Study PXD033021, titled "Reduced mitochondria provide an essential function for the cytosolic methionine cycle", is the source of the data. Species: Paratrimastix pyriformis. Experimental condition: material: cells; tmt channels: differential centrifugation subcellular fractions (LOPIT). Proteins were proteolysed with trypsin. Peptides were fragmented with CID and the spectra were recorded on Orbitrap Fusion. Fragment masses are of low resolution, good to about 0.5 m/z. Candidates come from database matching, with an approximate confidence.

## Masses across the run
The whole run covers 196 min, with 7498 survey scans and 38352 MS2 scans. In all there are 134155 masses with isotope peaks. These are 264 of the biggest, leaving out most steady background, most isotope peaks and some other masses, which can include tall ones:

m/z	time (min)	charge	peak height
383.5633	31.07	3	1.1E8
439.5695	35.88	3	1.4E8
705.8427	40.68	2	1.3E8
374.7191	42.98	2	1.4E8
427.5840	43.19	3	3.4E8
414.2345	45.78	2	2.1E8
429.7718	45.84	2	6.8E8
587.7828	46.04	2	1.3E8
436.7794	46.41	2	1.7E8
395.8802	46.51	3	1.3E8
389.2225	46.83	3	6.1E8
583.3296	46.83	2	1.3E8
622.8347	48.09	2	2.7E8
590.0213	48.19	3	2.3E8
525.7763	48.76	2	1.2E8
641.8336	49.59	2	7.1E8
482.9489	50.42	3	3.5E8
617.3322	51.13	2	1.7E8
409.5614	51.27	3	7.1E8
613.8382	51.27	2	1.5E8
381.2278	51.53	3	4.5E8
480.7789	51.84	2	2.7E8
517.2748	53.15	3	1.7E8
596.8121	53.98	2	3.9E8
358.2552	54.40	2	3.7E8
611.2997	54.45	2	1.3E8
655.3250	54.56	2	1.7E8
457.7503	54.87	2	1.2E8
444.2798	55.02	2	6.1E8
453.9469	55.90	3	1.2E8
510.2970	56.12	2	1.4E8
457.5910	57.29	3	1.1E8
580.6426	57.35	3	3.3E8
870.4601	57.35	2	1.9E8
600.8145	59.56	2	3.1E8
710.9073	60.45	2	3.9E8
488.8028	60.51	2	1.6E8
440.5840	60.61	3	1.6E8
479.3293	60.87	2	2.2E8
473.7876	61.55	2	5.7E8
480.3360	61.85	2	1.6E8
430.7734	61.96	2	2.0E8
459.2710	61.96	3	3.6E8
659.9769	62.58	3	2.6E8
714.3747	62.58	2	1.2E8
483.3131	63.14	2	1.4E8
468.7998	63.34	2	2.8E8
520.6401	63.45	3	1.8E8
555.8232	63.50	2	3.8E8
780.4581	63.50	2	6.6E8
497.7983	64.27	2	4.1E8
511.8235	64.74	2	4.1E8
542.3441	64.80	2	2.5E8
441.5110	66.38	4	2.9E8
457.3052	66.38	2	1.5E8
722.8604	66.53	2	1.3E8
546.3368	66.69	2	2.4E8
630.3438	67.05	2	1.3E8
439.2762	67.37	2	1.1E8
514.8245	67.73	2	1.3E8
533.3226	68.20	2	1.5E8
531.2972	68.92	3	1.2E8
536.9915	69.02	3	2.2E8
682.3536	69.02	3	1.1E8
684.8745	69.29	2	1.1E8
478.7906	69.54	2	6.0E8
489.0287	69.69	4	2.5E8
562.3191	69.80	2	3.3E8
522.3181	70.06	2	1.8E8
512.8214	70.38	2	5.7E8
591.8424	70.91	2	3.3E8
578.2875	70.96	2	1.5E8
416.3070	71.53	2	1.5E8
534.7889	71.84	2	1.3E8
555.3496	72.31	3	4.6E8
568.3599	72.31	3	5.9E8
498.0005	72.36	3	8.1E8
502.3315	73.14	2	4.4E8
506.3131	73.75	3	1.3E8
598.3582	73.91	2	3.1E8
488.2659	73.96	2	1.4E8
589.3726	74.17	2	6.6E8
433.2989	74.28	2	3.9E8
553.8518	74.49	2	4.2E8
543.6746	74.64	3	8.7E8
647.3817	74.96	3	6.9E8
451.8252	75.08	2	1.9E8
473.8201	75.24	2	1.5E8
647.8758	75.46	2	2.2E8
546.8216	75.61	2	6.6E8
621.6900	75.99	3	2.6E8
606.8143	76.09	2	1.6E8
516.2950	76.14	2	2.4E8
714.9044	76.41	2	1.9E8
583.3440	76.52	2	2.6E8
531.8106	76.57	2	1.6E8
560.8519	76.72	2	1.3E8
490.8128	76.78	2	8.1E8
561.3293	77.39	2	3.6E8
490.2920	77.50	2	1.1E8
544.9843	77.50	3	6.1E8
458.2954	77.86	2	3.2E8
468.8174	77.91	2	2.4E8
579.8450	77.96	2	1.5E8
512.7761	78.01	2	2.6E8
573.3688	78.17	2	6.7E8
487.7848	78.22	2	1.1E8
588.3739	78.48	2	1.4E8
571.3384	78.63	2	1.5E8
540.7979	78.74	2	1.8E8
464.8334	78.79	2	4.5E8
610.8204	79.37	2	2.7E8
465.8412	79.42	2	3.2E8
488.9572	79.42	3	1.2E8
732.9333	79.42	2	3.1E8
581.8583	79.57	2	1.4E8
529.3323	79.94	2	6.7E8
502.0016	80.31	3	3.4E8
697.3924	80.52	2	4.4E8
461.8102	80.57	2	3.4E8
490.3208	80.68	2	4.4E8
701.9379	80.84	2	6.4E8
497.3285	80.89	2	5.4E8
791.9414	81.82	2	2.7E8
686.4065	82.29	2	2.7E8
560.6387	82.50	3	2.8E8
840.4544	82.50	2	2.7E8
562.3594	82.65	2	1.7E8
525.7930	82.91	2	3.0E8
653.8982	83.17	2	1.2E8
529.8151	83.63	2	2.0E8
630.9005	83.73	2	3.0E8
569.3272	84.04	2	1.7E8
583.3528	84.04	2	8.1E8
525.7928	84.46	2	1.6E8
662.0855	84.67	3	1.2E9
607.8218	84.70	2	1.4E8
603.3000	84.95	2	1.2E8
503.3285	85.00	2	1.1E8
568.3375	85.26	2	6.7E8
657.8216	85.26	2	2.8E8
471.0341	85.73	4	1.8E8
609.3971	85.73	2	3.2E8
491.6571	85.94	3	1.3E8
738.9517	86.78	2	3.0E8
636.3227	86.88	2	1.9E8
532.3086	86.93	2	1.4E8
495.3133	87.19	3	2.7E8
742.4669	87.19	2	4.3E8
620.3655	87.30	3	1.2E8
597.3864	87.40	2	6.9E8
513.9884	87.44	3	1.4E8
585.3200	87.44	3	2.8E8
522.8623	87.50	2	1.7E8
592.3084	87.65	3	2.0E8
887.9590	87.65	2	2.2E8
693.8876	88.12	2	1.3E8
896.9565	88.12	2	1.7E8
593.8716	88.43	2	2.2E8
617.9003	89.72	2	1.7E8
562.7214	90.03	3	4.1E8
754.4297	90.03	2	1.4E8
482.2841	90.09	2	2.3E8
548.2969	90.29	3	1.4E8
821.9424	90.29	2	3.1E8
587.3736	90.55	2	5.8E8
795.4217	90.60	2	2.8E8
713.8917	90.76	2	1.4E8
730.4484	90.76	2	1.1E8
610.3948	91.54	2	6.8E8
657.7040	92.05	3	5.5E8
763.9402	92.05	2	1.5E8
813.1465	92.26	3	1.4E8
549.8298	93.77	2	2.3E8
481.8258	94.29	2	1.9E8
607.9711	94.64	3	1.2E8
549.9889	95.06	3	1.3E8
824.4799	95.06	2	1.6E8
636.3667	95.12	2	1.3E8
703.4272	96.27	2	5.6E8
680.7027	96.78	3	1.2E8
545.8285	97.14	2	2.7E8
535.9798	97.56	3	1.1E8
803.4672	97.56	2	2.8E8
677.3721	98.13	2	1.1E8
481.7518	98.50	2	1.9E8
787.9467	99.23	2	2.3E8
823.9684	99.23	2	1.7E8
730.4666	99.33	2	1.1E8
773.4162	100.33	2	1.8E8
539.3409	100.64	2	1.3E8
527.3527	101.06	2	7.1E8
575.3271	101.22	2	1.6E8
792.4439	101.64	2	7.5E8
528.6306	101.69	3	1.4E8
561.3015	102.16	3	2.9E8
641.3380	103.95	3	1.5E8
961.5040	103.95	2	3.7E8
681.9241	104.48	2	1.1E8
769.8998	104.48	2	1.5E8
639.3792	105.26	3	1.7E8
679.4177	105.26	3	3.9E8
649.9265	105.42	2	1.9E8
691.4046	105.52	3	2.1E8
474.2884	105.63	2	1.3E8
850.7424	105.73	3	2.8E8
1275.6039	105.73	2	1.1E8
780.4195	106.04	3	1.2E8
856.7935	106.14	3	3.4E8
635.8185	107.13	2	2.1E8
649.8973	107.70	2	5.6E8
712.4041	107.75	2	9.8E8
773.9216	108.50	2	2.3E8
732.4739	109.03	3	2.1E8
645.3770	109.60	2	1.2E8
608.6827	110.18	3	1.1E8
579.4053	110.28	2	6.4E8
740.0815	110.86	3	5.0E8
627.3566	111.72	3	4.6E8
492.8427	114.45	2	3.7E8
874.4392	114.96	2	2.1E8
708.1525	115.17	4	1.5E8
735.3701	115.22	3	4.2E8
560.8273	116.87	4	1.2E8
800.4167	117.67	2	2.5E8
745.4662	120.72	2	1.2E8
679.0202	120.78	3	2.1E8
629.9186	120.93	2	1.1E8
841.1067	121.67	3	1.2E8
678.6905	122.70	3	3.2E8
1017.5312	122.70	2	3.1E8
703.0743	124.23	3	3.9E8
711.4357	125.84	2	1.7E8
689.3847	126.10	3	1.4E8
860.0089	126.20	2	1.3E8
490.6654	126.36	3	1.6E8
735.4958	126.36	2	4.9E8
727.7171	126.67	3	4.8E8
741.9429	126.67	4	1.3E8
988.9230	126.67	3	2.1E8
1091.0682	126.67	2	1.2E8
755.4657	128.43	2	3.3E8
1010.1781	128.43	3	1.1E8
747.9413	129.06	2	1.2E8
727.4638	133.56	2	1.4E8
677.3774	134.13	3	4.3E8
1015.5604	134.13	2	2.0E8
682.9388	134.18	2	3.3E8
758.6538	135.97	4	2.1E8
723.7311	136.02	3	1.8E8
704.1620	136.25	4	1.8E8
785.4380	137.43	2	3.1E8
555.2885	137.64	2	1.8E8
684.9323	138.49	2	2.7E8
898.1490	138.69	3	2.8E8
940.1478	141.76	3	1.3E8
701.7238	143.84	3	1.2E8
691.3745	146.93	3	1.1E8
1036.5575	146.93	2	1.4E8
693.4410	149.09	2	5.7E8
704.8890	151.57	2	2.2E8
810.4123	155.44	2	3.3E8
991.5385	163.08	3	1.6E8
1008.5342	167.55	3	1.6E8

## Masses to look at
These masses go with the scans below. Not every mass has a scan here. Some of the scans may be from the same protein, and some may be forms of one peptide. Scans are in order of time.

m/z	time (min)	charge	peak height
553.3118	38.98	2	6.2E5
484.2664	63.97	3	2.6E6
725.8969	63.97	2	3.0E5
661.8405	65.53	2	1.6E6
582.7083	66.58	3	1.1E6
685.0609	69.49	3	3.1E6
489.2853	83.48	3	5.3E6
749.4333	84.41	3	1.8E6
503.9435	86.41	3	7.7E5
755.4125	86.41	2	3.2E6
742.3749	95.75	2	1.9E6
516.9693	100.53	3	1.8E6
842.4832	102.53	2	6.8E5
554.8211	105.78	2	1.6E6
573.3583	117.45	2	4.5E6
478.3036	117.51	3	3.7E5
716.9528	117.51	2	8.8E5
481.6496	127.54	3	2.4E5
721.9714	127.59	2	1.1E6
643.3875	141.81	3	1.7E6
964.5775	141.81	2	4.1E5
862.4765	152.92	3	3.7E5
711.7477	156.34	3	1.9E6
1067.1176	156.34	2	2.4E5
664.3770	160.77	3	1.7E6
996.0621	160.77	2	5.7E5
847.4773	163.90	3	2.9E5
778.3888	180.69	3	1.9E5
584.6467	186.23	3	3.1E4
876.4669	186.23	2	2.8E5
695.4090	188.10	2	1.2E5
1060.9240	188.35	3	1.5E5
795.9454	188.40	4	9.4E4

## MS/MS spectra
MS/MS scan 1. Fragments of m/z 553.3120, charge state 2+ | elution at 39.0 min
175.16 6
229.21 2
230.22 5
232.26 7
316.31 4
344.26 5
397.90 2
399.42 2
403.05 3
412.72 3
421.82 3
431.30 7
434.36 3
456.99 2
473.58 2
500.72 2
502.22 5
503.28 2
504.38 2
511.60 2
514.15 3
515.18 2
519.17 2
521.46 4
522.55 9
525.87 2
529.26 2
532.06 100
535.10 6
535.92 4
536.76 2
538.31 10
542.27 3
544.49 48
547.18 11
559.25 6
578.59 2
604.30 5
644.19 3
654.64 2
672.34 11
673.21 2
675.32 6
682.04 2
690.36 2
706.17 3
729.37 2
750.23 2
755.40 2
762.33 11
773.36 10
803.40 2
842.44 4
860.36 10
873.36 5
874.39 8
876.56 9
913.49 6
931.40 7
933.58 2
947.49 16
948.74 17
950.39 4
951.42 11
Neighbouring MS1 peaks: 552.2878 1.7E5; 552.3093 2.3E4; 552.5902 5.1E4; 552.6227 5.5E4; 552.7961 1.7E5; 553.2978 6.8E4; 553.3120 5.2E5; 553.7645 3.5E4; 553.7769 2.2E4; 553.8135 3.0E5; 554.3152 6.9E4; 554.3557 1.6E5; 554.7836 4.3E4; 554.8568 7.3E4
Ions assigned: 544.49 = parent-H2O++, 762.33 = y8, 547.18 = y5, 672.34 = b5, 773.36 = b6, 860.36 = b7, 931.40 = b8, 431.30 = b2, 559.25 = b4, 175.16 = y1, 675.32 = y7, 913.49 = b8-H2O, 502.22 = b3, 344.26 = b1, 604.30 = y6, 842.44 = b7-H2O, 542.27 = b4-NH3, 755.40 = b6-H2O, 673.21 = b5 isotope, 529.26 = y5-H2O
Candidate sequences:
1. [TMT6plex]-NSAGLTSAR (confident)
Protein: Uncharacterized protein (PAPYR_1802, A0ABQ8US66)

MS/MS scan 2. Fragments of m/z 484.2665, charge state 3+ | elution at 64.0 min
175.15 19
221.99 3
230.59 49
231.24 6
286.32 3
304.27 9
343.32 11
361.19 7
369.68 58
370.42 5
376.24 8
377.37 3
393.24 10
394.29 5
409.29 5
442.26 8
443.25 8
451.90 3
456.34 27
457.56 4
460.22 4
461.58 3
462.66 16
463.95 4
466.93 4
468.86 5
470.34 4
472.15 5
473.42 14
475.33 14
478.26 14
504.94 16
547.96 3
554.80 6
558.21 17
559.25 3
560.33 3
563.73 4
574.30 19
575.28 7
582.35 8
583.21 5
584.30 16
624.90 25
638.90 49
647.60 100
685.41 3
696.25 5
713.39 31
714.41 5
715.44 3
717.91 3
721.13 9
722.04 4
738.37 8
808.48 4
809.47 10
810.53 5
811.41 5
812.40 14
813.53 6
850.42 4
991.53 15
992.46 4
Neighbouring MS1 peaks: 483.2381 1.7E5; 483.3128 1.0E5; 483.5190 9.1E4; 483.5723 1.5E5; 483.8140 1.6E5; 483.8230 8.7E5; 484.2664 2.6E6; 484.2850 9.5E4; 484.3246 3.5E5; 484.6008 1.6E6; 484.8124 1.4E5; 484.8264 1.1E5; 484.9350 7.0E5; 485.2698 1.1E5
Ions assigned: 369.68 = y5++, 230.59 = y3++, 638.90 = b8++, 713.39 = b4, 456.34 = b2, 175.15 = y1, 574.30 = b7++, 558.21 = y4-NH3, 584.30 = b3, 991.53 = b6, 478.26 = parent-H2O+++, 343.32 = b1, 304.27 = y2, 738.37 = y5, 442.26 = y3-H2O, 554.80 = y8++, 714.41 = b4 isotope, 460.22 = y3, 992.46 = b6 isotope, 559.25 = y4-NH3 isotope
Candidate sequences:
1. [TMT6plex]-LLQEYDRER (confident)
Protein: Cell division control protein 31 (PAPYR_12409, A0ABQ8U476)

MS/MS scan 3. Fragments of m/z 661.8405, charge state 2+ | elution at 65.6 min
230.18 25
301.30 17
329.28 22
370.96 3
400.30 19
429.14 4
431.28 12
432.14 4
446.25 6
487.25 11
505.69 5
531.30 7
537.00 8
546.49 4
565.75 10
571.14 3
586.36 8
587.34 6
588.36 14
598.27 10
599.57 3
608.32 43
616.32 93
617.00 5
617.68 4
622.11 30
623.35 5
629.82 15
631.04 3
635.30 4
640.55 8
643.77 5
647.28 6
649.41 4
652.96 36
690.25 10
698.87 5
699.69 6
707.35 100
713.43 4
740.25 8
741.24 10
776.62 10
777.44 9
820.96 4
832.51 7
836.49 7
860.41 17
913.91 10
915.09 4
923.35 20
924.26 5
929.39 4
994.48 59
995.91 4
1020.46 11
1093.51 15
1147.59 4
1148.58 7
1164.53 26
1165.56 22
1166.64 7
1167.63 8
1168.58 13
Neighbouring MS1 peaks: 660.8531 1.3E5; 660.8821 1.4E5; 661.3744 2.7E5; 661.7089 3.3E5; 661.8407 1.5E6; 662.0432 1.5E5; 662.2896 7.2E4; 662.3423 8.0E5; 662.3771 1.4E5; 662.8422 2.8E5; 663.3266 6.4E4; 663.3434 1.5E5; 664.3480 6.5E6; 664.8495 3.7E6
Ions assigned: 707.35 = y5, 616.32 = b4, 994.48 = y8, 652.96 = parent-H2O++, 329.28 = b1, 923.35 = y7, 400.30 = b2, 860.41 = b6, 301.30 = a1, 588.36 = a4, 1020.46 = b7, 487.25 = b3, 690.25 = y5-NH3, 598.27 = b4-H2O, 836.49 = y6, 1148.58 = b8, 832.51 = a6, 446.25 = y3-NH3, 924.26 = y7 isotope, 713.43 = b5
Candidate sequences:
1. [TMT6plex]-VASEPFC[Carbamidomethyl]QR (confident)
Protein: Uncharacterized protein (PAPYR_1802, A0ABQ8US66)

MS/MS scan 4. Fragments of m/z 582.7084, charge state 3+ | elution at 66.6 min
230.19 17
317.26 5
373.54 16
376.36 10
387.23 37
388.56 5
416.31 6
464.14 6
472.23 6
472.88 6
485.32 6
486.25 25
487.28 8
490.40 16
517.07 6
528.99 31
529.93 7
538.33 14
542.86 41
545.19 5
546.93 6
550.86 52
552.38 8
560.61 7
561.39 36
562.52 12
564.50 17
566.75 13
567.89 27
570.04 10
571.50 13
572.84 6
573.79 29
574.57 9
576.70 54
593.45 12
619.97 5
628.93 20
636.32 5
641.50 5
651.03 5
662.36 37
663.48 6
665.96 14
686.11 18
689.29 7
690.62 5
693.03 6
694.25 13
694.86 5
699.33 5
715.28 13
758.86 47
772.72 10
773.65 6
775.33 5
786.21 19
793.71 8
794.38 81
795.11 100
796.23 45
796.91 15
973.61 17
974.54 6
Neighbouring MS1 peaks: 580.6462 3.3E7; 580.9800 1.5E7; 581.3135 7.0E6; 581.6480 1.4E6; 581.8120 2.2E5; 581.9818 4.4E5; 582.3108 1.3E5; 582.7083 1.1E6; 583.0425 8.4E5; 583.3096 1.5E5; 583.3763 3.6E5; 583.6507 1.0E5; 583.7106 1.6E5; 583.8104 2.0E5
Ions assigned: 576.70 = parent-H2O+++, 542.86 = b6++, 662.36 = y4, 387.23 = b3++, 561.39 = y3, 486.25 = b5++, 628.93 = b8++, 686.11 = b9++, 973.61 = y7, 490.40 = y2, 665.96 = y8++, 562.52 = y3 isotope, 593.45 = b7++, 376.36 = y1, 416.31 = b2, 663.48 = y4 isotope, 974.54 = y7 isotope, 317.26 = b1
Candidate sequences:
1. [TMT6plex]-SVK[TMT6plex]PTITANK[TMT6plex] (confident)
Protein: Uncharacterized protein (PAPYR_1802, A0ABQ8US66)

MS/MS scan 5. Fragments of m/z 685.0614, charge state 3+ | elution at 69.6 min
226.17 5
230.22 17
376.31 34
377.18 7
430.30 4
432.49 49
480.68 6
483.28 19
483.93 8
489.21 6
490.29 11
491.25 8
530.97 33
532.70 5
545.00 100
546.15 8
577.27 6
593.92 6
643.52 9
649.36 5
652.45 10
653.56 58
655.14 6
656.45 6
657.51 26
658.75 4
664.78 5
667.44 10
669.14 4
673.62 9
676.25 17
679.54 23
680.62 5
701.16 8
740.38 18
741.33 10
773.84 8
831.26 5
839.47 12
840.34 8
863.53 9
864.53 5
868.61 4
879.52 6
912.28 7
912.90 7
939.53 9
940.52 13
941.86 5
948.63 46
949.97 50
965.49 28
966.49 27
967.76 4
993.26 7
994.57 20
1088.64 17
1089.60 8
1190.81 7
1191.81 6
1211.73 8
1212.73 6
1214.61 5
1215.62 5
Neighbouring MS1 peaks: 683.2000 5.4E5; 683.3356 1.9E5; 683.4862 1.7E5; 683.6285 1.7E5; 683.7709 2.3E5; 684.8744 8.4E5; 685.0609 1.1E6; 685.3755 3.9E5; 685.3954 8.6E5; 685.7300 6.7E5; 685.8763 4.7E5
Ions assigned: 545.00 = b5++, 653.56 = y3, 432.49 = b3++, 376.31 = y1, 965.49 = y6, 657.51 = b7++, 483.28 = y6++, 740.38 = y4, 1088.64 = b5, 839.47 = b10++ or y10++, 490.29 = y2, 741.33 = y4 isotope, 863.53 = b3, 701.16 = b8++, 1089.60 = b5 isotope, 864.53 = b3 isotope, 868.61 = y5
Candidate sequences:
1. [TMT6plex]-FK[TMT6plex]EPQPQSYNK[TMT6plex] (confident)
Protein: Protein kinase domain-containing protein (PAPYR_3633, A0ABQ8UM37)

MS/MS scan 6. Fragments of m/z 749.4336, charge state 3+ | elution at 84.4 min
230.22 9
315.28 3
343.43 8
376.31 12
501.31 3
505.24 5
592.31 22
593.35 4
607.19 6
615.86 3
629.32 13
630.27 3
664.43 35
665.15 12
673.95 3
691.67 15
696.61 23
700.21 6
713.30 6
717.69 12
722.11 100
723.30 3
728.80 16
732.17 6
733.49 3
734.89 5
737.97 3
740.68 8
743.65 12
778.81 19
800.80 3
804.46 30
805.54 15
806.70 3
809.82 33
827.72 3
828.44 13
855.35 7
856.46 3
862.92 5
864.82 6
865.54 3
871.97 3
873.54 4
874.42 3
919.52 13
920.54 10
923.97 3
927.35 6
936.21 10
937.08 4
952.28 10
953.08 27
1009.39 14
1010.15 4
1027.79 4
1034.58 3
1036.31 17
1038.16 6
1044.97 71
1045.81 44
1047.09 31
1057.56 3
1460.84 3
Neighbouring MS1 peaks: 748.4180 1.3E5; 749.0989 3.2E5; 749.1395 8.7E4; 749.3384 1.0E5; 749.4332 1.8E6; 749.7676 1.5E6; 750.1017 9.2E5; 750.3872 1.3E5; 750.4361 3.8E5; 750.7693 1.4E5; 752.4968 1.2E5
Ions assigned: 722.11 = b9++, 664.43 = b8++, 809.82 = y10++, 804.46 = y5, 696.61 = y8++, 592.31 = y3, 778.81 = b10++, 805.54 = y5 isotope, 629.32 = b4, 919.52 = y6, 828.44 = b11++, 376.31 = y1, 743.65 = parent-H2O+++, 936.21 = b13++, 952.28 = y13++, 920.54 = y6 isotope, 855.35 = b6, 505.24 = y2, 593.35 = y3 isotope, 873.54 = y11++, 315.28 = a1, 1034.58 = y7, 923.97 = y12++, 856.46 = b6 isotope, 630.27 = b4 isotope, 871.97 = b12++, 501.31 = b3
Candidate sequences:
1. [TMT6plex]-IGTQPEK[TMT6plex]DDLVSEK[TMT6plex] (confident)
Protein: Uncharacterized protein (PAPYR_1802, A0ABQ8US66)

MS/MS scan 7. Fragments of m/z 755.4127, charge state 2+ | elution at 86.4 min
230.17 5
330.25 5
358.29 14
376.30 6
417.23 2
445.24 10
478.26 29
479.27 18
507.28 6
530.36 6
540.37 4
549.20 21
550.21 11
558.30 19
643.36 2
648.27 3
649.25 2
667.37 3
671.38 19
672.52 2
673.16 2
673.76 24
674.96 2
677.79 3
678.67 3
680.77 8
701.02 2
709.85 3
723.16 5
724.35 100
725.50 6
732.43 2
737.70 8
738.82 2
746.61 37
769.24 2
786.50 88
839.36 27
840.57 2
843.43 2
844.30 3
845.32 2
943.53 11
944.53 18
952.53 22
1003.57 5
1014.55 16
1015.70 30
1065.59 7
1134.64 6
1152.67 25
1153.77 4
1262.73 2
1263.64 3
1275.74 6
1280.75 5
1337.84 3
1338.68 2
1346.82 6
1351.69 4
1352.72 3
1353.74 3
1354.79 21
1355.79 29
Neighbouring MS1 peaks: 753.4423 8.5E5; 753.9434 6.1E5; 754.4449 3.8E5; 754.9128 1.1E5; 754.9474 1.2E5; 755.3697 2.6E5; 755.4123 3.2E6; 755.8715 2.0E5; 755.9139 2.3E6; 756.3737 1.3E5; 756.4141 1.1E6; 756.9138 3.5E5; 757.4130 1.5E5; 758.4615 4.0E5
Ions assigned: 724.35 = y4, 786.50 = b5, 746.61 = parent-H2O++, 839.36 = y5, 1152.67 = y8, 952.53 = y6, 558.30 = b3, 671.38 = b4, 358.29 = b1 or y1-H2O, 445.24 = b2, 1065.59 = y7, 725.50 = y4 isotope, 376.30 = y1, 530.36 = a3, 507.28 = y2, 1003.57 = b7, 330.25 = a1, 540.37 = b3-H2O, 1153.77 = y8 isotope, 667.37 = y3, 672.52 = b4 isotope, 843.43 = b6, 417.23 = a2
Candidate sequences:
1. [TMT6plex]-QSLIDGC[Carbamidomethyl]MK[TMT6plex] (confident)
Protein: HEAT repeat-containing protein 1 (PAPYR_595, A0ABQ8UVW5)

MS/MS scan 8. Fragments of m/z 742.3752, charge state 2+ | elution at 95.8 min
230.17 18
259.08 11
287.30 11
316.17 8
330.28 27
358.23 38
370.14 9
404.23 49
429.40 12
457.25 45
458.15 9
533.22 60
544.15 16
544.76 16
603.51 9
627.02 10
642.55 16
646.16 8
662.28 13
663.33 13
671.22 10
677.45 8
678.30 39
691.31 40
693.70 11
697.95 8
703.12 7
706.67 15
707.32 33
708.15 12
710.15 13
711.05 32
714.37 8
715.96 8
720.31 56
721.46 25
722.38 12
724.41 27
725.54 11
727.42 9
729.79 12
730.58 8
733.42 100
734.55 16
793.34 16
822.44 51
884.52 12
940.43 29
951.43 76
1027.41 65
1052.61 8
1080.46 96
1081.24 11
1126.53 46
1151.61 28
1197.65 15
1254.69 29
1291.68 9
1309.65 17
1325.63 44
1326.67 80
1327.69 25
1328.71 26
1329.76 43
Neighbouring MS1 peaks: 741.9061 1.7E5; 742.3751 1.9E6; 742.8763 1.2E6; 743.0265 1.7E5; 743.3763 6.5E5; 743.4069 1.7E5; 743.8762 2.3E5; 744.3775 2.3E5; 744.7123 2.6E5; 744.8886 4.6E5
Ions assigned: 733.42 = parent-H2O++, 1080.46 = b8, 951.43 = b7, 1027.41 = y9, 533.22 = y5, 822.44 = b6, 404.23 = y4, 1126.53 = y10, 457.25 = b3, 691.31 = b5, 358.23 = b2, 940.43 = y8, 1151.61 = b9, 330.28 = a2, 1309.65 = b11, 793.34 = y7, 1197.65 = y11, 663.33 = a5, 662.28 = y6, 429.40 = a3, 287.30 = b1, 458.15 = b3 isotope, 1291.68 = b11-H2O, 316.17 = y3-NH3, 1052.61 = a8
Candidate sequences:
1. [TMT6plex]-GAVSFMEEATGR (confident)
Protein: Protein kinase domain-containing protein (PAPYR_3633, A0ABQ8UM37)

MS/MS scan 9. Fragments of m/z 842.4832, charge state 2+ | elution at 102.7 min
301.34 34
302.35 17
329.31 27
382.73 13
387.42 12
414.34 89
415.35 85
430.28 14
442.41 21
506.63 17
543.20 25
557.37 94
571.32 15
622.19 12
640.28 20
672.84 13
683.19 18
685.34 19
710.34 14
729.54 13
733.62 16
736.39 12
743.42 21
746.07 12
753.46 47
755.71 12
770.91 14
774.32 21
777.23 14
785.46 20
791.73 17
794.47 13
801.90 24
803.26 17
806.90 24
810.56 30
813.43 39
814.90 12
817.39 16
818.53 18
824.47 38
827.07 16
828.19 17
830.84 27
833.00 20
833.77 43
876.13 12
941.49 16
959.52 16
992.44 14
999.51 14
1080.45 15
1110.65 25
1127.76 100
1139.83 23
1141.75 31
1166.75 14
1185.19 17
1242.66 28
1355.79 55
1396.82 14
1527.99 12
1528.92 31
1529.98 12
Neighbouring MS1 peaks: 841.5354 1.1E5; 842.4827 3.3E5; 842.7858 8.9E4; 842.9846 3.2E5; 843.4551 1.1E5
Ions assigned: 1127.76 = y10, 557.37 = b3, 414.34 = a2, 1355.79 = y12, 833.77 = parent-H2O++, 813.43 = b5, 301.34 = a1, 1141.75 = b8, 1242.66 = y11, 329.31 = b1, 543.20 = y5, 1110.65 = y10-NH3, 442.41 = b2, 743.42 = y7, 785.46 = a5, 685.34 = b4, 941.49 = b6, 999.51 = y9, 1396.82 = b11, 430.28 = y4, 622.19 = y11++
Candidate sequences:
1. [TMT6plex]-VLDQQQAELAALR (confident)
Protein: Uncharacterized protein (PAPYR_6525, A0ABQ8UKM1)

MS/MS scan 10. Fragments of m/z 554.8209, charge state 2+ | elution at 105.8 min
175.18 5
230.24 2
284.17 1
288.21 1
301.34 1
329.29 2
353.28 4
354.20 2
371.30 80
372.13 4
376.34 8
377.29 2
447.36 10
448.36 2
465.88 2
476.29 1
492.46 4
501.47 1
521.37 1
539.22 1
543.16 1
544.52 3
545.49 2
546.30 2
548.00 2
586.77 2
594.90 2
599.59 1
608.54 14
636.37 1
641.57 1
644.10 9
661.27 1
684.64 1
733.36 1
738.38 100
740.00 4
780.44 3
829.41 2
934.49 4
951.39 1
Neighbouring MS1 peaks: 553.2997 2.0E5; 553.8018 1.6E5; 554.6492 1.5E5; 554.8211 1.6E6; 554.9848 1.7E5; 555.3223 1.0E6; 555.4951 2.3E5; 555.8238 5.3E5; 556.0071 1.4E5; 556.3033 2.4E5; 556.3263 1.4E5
Ions assigned: 738.38 = b4, 371.30 = y3, 175.18 = y1, 372.13 = y3 isotope, 934.49 = b6, 353.28 = y3-H2O, 780.44 = y6, 329.29 = b1
Candidate sequences:
1. [TMT6plex]-VFFDPVR (fairly confident)
Protein: Uncharacterized protein (PAPYR_1802, A0ABQ8US66)

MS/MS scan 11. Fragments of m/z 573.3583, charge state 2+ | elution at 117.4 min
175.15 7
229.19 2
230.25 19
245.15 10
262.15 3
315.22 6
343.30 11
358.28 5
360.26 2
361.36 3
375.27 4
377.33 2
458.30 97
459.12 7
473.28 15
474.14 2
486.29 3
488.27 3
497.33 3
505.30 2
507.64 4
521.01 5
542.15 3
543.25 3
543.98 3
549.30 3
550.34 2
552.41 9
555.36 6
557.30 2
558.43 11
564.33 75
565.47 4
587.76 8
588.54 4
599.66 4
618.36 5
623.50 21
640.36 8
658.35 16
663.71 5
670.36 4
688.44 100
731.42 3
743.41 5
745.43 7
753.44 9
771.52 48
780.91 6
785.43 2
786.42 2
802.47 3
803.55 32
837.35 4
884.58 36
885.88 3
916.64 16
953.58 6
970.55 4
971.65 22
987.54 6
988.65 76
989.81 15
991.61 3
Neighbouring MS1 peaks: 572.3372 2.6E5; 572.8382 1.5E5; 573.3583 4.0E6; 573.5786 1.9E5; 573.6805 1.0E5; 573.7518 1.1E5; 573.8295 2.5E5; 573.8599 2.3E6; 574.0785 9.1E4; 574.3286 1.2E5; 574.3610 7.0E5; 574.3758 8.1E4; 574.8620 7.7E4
Ions assigned: 688.44 = y6, 458.30 = b2, 564.33 = parent-H2O++, 771.52 = b5, 884.58 = b6, 803.55 = y7, 971.65 = b7, 658.35 = b4, 558.43 = y5-NH3, 343.30 = b1, 245.15 = y2-NH3 or y4++, 753.44 = b5-H2O, 640.36 = b4-H2O, 175.15 = y1, 459.12 = b2 isotope, 953.58 = b7-H2O, 315.22 = a1, 358.28 = y3-NH3, 670.36 = y6-H2O, 375.27 = y3, 488.27 = y4, 262.15 = y2, 557.30 = y5-H2O, 786.42 = y7-NH3, 785.43 = y7-H2O
Candidate sequences:
1. [TMT6plex]-LDLSLISR (confident)
Protein: Cell division control protein 31 (PAPYR_12409, A0ABQ8U476)

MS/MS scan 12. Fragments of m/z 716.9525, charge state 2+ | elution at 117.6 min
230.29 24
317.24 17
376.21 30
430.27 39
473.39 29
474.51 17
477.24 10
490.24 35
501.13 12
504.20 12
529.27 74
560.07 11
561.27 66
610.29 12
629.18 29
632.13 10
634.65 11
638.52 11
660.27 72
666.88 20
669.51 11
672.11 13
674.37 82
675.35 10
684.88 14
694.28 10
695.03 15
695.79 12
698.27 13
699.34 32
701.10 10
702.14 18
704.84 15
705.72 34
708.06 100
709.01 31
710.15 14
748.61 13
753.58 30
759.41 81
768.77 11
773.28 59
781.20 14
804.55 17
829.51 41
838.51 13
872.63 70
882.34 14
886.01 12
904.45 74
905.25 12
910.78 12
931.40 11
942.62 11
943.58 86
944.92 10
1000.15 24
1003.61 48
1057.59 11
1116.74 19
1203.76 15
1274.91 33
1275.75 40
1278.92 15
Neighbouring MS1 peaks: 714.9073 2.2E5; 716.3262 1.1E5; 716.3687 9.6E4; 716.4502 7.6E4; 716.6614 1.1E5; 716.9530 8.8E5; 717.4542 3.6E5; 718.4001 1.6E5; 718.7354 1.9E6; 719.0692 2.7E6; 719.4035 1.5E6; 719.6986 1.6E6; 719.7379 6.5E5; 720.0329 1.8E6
Ions assigned: 708.06 = parent-H2O++, 943.58 = b7, 674.37 = y4, 759.41 = b5, 529.27 = b3, 904.45 = y6, 660.27 = b4, 561.27 = y3, 773.28 = y5, 1003.61 = y7, 430.27 = b2, 490.24 = y2, 376.21 = y1, 1116.74 = y8, 317.24 = b1, 905.25 = y6 isotope, 1057.59 = b8, 675.35 = y4 isotope
Candidate sequences:
1. [TMT6plex]-SLVMVLANK[TMT6plex] (confident)
Protein: Uncharacterized protein (PAPYR_1802, A0ABQ8US66)

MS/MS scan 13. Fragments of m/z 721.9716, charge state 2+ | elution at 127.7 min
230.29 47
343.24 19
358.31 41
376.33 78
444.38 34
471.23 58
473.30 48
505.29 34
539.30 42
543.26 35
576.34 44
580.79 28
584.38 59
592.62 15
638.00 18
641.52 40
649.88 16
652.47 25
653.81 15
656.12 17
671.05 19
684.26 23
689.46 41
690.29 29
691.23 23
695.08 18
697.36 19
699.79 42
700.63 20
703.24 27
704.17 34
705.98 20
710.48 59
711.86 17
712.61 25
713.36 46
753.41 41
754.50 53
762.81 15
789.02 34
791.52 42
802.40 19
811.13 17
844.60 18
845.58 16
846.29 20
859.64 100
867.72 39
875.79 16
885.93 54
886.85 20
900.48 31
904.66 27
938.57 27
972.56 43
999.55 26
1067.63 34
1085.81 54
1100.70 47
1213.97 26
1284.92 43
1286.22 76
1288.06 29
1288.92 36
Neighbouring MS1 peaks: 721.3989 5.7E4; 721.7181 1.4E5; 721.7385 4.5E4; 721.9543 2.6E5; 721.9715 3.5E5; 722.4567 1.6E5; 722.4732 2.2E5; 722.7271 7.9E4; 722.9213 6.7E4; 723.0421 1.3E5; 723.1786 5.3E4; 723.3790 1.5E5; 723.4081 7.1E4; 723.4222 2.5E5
Ions assigned: 859.64 = y6, 376.33 = y1, 584.38 = b3, 471.23 = b2, 1085.81 = y8, 754.50 = b5, 713.36 = parent-H2O++, 576.34 = y3, 972.56 = y7, 689.46 = y4, 358.31 = b1, 641.52 = b4, 867.72 = b6, 1067.63 = b8, 505.29 = y2, 938.57 = b7, 802.40 = y5
Candidate sequences:
1. [TMT6plex]-QLLGLLAEK[TMT6plex] (confident)
Protein: Uncharacterized protein (PAPYR_1802, A0ABQ8US66)

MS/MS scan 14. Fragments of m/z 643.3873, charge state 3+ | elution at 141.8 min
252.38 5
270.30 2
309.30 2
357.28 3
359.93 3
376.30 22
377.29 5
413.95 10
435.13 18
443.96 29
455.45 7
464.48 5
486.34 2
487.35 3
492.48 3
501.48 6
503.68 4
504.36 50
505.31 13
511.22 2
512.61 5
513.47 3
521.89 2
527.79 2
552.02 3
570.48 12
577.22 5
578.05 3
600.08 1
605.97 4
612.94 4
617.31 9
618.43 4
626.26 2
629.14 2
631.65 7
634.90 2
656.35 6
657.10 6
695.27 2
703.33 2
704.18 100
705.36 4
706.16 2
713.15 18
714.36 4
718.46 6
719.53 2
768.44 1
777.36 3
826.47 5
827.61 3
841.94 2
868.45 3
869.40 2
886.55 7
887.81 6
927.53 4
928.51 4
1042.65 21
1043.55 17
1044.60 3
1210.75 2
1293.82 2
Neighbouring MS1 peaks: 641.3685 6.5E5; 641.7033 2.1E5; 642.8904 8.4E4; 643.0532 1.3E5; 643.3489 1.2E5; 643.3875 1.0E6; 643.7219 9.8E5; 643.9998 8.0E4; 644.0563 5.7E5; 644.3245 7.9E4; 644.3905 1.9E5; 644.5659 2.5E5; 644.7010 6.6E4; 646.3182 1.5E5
Ions assigned: 704.18 = b12-H2O++, 504.36 = y2, 443.96 = y6++, 376.30 = y1, 1042.65 = b8, 713.15 = b12++, 1043.55 = b8 isotope, 505.31 = y2 isotope, 570.48 = b9++, 413.95 = b6++, 617.31 = y3, 886.55 = y6, 718.46 = y4, 501.48 = y7++, 656.35 = b11++, 464.48 = b7++, 826.47 = b6, 377.29 = y1 isotope, 605.97 = b10++, 618.43 = y3 isotope, 927.53 = b7, 552.02 = y8++, 827.61 = b6 isotope, 868.45 = y6-H2O, 487.35 = y2-NH3, 521.89 = b8++, 486.34 = y2-H2O, 309.30 = y3++, 719.53 = y4 isotope, 1210.75 = b10, 869.40 = y6-H2O isotope
Candidate sequences:
1. [TMT6plex]-GILEALTDPATLQK[TMT6plex] (confident)
Protein: Uncharacterized protein (PAPYR_1802, A0ABQ8US66)

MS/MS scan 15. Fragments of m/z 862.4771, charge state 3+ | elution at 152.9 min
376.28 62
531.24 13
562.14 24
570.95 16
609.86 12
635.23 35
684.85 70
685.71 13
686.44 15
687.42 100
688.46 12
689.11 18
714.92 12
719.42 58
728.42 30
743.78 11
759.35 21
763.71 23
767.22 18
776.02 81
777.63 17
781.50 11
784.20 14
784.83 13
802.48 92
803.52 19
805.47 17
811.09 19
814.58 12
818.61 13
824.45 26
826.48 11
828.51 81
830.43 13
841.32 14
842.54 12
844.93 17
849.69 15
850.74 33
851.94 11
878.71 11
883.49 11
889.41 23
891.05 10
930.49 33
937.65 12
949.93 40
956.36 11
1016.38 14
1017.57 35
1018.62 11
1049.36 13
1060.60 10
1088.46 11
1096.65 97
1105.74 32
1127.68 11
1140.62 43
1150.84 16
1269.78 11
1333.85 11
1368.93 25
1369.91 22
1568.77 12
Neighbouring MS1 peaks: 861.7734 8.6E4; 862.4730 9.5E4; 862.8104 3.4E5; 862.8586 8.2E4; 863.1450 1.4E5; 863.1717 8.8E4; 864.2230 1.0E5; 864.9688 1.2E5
Ions assigned: 687.42 = y4, 1096.65 = b18-H2O++, 802.48 = y5, 776.02 = b12-H2O++, 828.51 = b13++, 684.85 = b10++, 376.28 = y1, 719.42 = b11-H2O++, 1140.62 = b8, 949.93 = b15++, 635.23 = b9++, 1017.57 = y7, 930.49 = y6, 1105.74 = b18++, 728.42 = b11++, 803.52 = y5 isotope, 570.95 = b8++, 1049.36 = b17++, 784.83 = b12++, 830.43 = y13++, 1568.77 = b12, 688.46 = y4 isotope, 883.49 = b14-H2O++, 1018.62 = y7 isotope, 1269.78 = b9
Candidate sequences:
1. [TMT6plex]-YFASLDTIEVSLSQDPTIK[TMT6plex] (confident)
Protein: Uncharacterized protein (PAPYR_1802, A0ABQ8US66)

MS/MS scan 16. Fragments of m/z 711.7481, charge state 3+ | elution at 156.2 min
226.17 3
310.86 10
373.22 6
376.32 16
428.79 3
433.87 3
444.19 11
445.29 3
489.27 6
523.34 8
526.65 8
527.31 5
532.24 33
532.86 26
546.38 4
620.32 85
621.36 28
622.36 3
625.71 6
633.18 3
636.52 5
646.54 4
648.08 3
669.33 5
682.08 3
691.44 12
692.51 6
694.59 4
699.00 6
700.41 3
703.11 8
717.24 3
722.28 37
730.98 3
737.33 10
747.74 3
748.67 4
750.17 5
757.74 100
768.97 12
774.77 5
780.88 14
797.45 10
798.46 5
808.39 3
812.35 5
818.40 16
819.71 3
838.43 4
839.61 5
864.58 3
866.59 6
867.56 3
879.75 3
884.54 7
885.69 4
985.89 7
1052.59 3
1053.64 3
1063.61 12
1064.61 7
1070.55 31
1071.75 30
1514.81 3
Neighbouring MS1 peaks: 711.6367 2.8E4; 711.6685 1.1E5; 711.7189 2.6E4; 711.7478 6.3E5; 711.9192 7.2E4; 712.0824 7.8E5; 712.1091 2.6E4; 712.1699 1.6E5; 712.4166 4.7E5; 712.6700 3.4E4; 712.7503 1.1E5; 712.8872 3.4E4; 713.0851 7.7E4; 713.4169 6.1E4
Ions assigned: 757.74 = b11++, 620.32 = y3, 722.28 = b10++, 532.24 = y7++, 1070.55 = b7, 621.36 = y3 isotope, 376.32 = y1, 780.88 = y11-NH3++ or y11-H2O++, 691.44 = y4, 1063.61 = y7, 310.86 = y3++, 797.45 = b5, 523.34 = y2, 1064.61 = y7 isotope, 884.54 = b6, 866.59 = b6-H2O, 692.51 = y4 isotope, 798.46 = b5 isotope, 838.43 = y5, 885.69 = b6 isotope, 1052.59 = b7-H2O
Candidate sequences:
1. [TMT6plex]-VLNLQSWPQFAPFK[TMT6plex] (confident)
Protein: HEAT repeat-containing protein 1 (PAPYR_595, A0ABQ8UVW5)

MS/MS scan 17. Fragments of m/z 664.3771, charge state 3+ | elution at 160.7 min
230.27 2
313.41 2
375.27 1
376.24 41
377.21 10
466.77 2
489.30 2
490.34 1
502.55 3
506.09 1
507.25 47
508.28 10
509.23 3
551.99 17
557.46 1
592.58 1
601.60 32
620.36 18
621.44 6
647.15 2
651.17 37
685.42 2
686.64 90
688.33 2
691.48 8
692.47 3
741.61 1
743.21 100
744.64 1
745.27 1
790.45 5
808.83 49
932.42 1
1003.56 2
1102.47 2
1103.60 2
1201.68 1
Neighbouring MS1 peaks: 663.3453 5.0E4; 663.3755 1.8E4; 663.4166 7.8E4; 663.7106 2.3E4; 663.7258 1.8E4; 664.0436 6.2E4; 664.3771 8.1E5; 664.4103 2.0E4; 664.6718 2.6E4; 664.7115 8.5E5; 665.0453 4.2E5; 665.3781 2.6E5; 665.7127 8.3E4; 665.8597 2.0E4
Ions assigned: 743.21 = b12++, 686.64 = b11++, 808.83 = b13++, 507.25 = y2, 376.24 = y1, 651.17 = b10++, 601.60 = b9++, 620.36 = y3, 551.99 = b8++, 508.28 = y2 isotope, 377.21 = y1 isotope, 691.48 = y4, 621.44 = y3 isotope, 790.45 = y5, 502.55 = b7++, 692.47 = y4 isotope, 489.30 = y2-H2O, 688.33 = b4, 1102.47 = b8, 932.42 = b6
Candidate sequences:
1. [TMT6plex]-MPVMEDAVVVALMK[TMT6plex] (confident)
Protein: HEAT repeat-containing protein 1 (PAPYR_595, A0ABQ8UVW5)

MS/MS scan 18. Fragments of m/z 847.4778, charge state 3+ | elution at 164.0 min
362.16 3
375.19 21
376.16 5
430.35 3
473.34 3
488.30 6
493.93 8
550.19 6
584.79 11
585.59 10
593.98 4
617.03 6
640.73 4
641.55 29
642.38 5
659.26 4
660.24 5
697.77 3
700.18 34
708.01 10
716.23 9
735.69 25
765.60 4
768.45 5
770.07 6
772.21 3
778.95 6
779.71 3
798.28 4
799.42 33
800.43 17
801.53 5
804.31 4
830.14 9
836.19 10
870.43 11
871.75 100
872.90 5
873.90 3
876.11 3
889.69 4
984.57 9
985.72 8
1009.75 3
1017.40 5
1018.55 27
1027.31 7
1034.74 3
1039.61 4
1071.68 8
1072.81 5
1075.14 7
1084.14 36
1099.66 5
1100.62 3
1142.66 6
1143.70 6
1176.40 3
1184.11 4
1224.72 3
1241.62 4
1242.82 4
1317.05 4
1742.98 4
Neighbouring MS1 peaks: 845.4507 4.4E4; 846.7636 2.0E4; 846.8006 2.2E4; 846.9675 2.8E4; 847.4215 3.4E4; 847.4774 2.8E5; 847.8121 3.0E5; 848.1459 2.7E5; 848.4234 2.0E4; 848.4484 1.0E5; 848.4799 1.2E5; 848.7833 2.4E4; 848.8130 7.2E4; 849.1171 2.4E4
Ions assigned: 871.75 = b16++, 700.18 = b12++, 799.42 = y7, 641.55 = b11-H2O++, 1018.55 = b19-H2O++ or b19-NH3++, 735.69 = b13++, 375.19 = y3, 800.43 = y7 isotope, 870.43 = y8, 836.19 = b15++, 984.57 = y9, 493.93 = b8++, 1071.68 = y10, 1027.31 = b19++, 1142.66 = y11, 488.30 = y4, 1143.70 = y11 isotope, 778.95 = b14++, 1099.66 = b9, 376.16 = y3 isotope, 1072.81 = y10 isotope, 1241.62 = y12, 1242.82 = y12 isotope, 430.35 = b2, 1100.62 = b9 isotope
Candidate sequences:
1. [TMT6plex]-EAPSTSALLSLVASNAPTLIEAR (confident)
Protein: Protein kinase domain-containing protein (PAPYR_3633, A0ABQ8UM37)

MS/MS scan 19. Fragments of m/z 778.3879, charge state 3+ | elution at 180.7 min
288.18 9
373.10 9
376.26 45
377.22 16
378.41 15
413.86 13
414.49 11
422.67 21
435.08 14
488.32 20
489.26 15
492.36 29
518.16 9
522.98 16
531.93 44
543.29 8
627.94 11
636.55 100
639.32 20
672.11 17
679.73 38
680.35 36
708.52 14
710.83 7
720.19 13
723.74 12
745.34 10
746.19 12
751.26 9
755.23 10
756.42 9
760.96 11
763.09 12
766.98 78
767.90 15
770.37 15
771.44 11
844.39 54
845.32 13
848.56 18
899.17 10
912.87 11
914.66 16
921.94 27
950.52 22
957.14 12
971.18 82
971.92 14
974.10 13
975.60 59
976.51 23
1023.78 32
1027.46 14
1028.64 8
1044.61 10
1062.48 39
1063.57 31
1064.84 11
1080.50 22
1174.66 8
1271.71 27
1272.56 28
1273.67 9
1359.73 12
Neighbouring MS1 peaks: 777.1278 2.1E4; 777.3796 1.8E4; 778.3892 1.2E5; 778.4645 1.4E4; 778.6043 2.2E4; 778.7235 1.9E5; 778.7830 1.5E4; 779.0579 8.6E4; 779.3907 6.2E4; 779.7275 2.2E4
Ions assigned: 636.55 = y10++, 975.60 = b7, 844.39 = b6, 531.93 = b8++, 1062.48 = b8, 679.73 = y11++, 1023.78 = b16++, 1063.57 = b8 isotope, 492.36 = y4, 1271.71 = y10, 976.51 = b7 isotope, 1080.50 = b17++, 639.32 = y5, 770.37 = y6, 435.08 = y3, 1027.46 = y8, 845.32 = b6 isotope, 745.34 = y12++ or a5, 899.17 = y7, 288.18 = y2, 1028.64 = y8 isotope, 1174.66 = y9, 543.29 = b3
Candidate sequences:
1. [TMT6plex]-EALETAMSPFQEMFGFLR (confident)
Protein: Uncharacterized protein (PAPYR_1802, A0ABQ8US66)

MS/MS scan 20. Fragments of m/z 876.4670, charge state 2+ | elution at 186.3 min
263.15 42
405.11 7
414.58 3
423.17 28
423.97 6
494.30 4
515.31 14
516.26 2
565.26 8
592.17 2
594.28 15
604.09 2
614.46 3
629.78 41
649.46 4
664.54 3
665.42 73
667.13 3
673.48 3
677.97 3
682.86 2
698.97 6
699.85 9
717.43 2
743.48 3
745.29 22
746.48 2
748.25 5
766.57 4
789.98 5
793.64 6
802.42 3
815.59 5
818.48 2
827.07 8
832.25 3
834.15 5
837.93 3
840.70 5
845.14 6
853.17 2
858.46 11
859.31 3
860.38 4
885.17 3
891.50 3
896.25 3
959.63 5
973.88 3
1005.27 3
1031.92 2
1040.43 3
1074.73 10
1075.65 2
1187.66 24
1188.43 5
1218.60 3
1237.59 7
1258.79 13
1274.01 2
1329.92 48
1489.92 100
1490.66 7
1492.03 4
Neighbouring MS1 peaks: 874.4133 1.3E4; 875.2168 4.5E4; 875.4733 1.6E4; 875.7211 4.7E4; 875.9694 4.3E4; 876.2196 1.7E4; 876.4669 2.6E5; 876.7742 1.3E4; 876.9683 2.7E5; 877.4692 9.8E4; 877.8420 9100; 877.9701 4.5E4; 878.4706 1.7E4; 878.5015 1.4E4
Ions assigned: 1489.92 = b12, 1329.92 = b11, 263.15 = y2, 423.17 = y3, 1187.66 = b9, 594.28 = b4-H2O, 515.31 = b3, 1258.79 = b10, 1074.73 = b8, 565.26 = y5, 1237.59 = y11, 405.11 = y3-H2O, 423.97 = y3 isotope, 959.63 = b7, 494.30 = y4, 516.26 = b3 isotope, 1075.65 = b8 isotope, 818.48 = a6
Candidate sequences:
1. [TMT6plex]-TALPSFLDIAAC[Carbamidomethyl]PF (confident)
Protein: HEAT repeat-containing protein 1 (PAPYR_595, A0ABQ8UVW5)

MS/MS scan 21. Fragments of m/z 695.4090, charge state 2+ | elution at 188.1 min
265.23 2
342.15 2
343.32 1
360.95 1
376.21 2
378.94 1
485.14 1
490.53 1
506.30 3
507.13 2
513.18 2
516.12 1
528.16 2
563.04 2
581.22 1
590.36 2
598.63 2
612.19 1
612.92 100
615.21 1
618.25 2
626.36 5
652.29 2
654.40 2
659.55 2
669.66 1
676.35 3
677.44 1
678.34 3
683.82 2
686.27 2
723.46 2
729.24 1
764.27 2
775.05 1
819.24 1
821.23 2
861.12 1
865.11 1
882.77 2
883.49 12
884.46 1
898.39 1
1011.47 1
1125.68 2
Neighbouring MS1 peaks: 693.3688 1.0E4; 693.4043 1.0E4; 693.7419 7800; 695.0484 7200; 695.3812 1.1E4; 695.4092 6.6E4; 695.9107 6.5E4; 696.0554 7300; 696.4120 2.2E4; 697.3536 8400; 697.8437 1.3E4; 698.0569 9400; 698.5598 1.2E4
Ions assigned: 883.49 = b6, 626.36 = b4, 676.35 = y6-NH3, 265.23 = y2, 1125.68 = b9, 686.27 = parent-H2O++, 677.44 = y6-NH3 isotope, 884.46 = b6 isotope
Candidate sequences:
1. [TMT6plex]-LGLLAWGANVF (confident)
Protein: Uncharacterized protein (PAPYR_6525, A0ABQ8UKM1)

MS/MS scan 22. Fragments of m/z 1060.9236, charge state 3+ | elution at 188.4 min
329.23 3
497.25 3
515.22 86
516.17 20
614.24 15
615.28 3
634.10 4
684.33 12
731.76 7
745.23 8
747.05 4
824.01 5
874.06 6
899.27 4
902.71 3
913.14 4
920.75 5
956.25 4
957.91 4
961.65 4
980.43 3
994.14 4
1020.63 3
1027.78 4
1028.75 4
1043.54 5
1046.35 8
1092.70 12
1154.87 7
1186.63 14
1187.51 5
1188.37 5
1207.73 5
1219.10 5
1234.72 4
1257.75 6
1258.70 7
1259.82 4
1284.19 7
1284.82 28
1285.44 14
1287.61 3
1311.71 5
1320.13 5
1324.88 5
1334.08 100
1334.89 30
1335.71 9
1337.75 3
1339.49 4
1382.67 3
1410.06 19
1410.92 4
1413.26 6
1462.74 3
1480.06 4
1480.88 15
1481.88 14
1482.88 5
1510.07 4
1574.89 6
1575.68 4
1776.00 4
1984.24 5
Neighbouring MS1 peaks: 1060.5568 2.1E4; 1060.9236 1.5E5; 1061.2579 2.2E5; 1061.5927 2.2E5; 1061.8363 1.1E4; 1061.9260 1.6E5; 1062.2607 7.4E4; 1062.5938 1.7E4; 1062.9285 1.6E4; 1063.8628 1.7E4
Ions assigned: 1334.08 = b23++, 515.22 = y5, 516.17 = y5 isotope, 1410.06 = b11, 1480.88 = b12, 614.24 = y6, 1481.88 = b12 isotope, 684.33 = b4, 1092.70 = b8, 745.23 = y7, 1284.19 = b22++, 1154.87 = b20++, 1324.88 = b23-H2O++, 1207.73 = b9, 1776.00 = b15, 615.28 = y6 isotope, 329.23 = b1, 1020.63 = y9
Candidate sequences:
1. [TMT6plex]-VLEIPVLVDTTAPVVSQVAFQMVPGDAR (fairly confident)
Protein: Uncharacterized protein (PAPYR_1802, A0ABQ8US66)

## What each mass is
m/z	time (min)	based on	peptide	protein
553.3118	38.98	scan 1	[TMT6plex]-NSAGLTSAR	Uncharacterized protein (A0ABQ8US66)
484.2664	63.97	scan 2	[TMT6plex]-LLQEYDRER	Cell division control protein 31 (A0ABQ8U476)
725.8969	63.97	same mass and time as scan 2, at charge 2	[TMT6plex]-LLQEYDRER	Cell division control protein 31 (A0ABQ8U476)
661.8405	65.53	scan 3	[TMT6plex]-VASEPFC[Carbamidomethyl]QR	Uncharacterized protein (A0ABQ8US66)
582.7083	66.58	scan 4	[TMT6plex]-SVK[TMT6plex]PTITANK[TMT6plex]	Uncharacterized protein (A0ABQ8US66)
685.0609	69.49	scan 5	[TMT6plex]-FK[TMT6plex]EPQPQSYNK[TMT6plex]	Protein kinase domain-containing protein (A0ABQ8UM37)
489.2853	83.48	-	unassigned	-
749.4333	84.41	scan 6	[TMT6plex]-IGTQPEK[TMT6plex]DDLVSEK[TMT6plex]	Uncharacterized protein (A0ABQ8US66)
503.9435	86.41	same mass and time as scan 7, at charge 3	[TMT6plex]-QSLIDGC[Carbamidomethyl]MK[TMT6plex]	HEAT repeat-containing protein 1 (A0ABQ8UVW5)
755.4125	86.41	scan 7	[TMT6plex]-QSLIDGC[Carbamidomethyl]MK[TMT6plex]	HEAT repeat-containing protein 1 (A0ABQ8UVW5)
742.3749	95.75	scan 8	[TMT6plex]-GAVSFMEEATGR	Protein kinase domain-containing protein (A0ABQ8UM37)
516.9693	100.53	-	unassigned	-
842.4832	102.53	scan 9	[TMT6plex]-VLDQQQAELAALR	Uncharacterized protein (A0ABQ8UKM1)
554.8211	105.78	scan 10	[TMT6plex]-VFFDPVR	Uncharacterized protein (A0ABQ8US66)
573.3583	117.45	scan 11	[TMT6plex]-LDLSLISR	Cell division control protein 31 (A0ABQ8U476)
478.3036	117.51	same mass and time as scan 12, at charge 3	[TMT6plex]-SLVMVLANK[TMT6plex]	Uncharacterized protein (A0ABQ8US66)
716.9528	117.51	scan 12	[TMT6plex]-SLVMVLANK[TMT6plex]	Uncharacterized protein (A0ABQ8US66)
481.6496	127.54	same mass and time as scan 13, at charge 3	[TMT6plex]-QLLGLLAEK[TMT6plex]	Uncharacterized protein (A0ABQ8US66)
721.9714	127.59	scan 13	[TMT6plex]-QLLGLLAEK[TMT6plex]	Uncharacterized protein (A0ABQ8US66)
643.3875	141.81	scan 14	[TMT6plex]-GILEALTDPATLQK[TMT6plex]	Uncharacterized protein (A0ABQ8US66)
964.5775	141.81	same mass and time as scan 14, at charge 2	[TMT6plex]-GILEALTDPATLQK[TMT6plex]	Uncharacterized protein (A0ABQ8US66)
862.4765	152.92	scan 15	[TMT6plex]-YFASLDTIEVSLSQDPTIK[TMT6plex]	Uncharacterized protein (A0ABQ8US66)
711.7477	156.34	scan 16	[TMT6plex]-VLNLQSWPQFAPFK[TMT6plex]	HEAT repeat-containing protein 1 (A0ABQ8UVW5)
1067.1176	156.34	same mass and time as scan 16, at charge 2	[TMT6plex]-VLNLQSWPQFAPFK[TMT6plex]	HEAT repeat-containing protein 1 (A0ABQ8UVW5)
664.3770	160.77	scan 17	[TMT6plex]-MPVMEDAVVVALMK[TMT6plex]	HEAT repeat-containing protein 1 (A0ABQ8UVW5)
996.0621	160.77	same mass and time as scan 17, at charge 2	[TMT6plex]-MPVMEDAVVVALMK[TMT6plex]	HEAT repeat-containing protein 1 (A0ABQ8UVW5)
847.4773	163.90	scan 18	[TMT6plex]-EAPSTSALLSLVASNAPTLIEAR	Protein kinase domain-containing protein (A0ABQ8UM37)
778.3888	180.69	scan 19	[TMT6plex]-EALETAMSPFQEMFGFLR	Uncharacterized protein (A0ABQ8US66)
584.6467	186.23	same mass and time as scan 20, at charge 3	[TMT6plex]-TALPSFLDIAAC[Carbamidomethyl]PF	HEAT repeat-containing protein 1 (A0ABQ8UVW5)
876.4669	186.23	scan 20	[TMT6plex]-TALPSFLDIAAC[Carbamidomethyl]PF	HEAT repeat-containing protein 1 (A0ABQ8UVW5)
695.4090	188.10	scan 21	[TMT6plex]-LGLLAWGANVF	Uncharacterized protein (A0ABQ8UKM1)
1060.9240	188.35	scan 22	[TMT6plex]-VLEIPVLVDTTAPVVSQVAFQMVPGDAR	Uncharacterized protein (A0ABQ8US66)
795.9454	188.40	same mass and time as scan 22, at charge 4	[TMT6plex]-VLEIPVLVDTTAPVVSQVAFQMVPGDAR	Uncharacterized protein (A0ABQ8US66)

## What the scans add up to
- Scans 1, 3, 4, 6, 10, 12, 13, 14, 15, 19 and 22: 11 peptides of Uncharacterized protein (PAPYR_1802, A0ABQ8US66). These scans cover residues 3690-3698, 3895-3903, 4563-4569, 5094-5107, 5513-5530, 6275-6284, 6657-6675, 6681-6694, 7201-7228, 8269-8277 and 9616-9624 of its 9875 residues.
- Scans 2 and 11: 2 peptides of Cell division control protein 31 (PAPYR_12409, A0ABQ8U476). These scans cover residues 19-26 and 84-92 of its 185 residues.
- Scans 5, 8 and 18: 3 peptides of Protein kinase domain-containing protein (PAPYR_3633, A0ABQ8UM37). These scans cover residues 7-17, 325-336 and 3003-3025 of its 4056 residues.
- Scans 7, 16, 17 and 20: 4 peptides of HEAT repeat-containing protein 1 (PAPYR_595, A0ABQ8UVW5). These scans cover residues 147-160, 169-177, 227-240 and 309-322 of its 470 residues.
- Scans 9 and 21: 2 peptides of Uncharacterized protein (PAPYR_6525, A0ABQ8UKM1). These scans cover residues 503-515 and 671-681 of its 955 residues.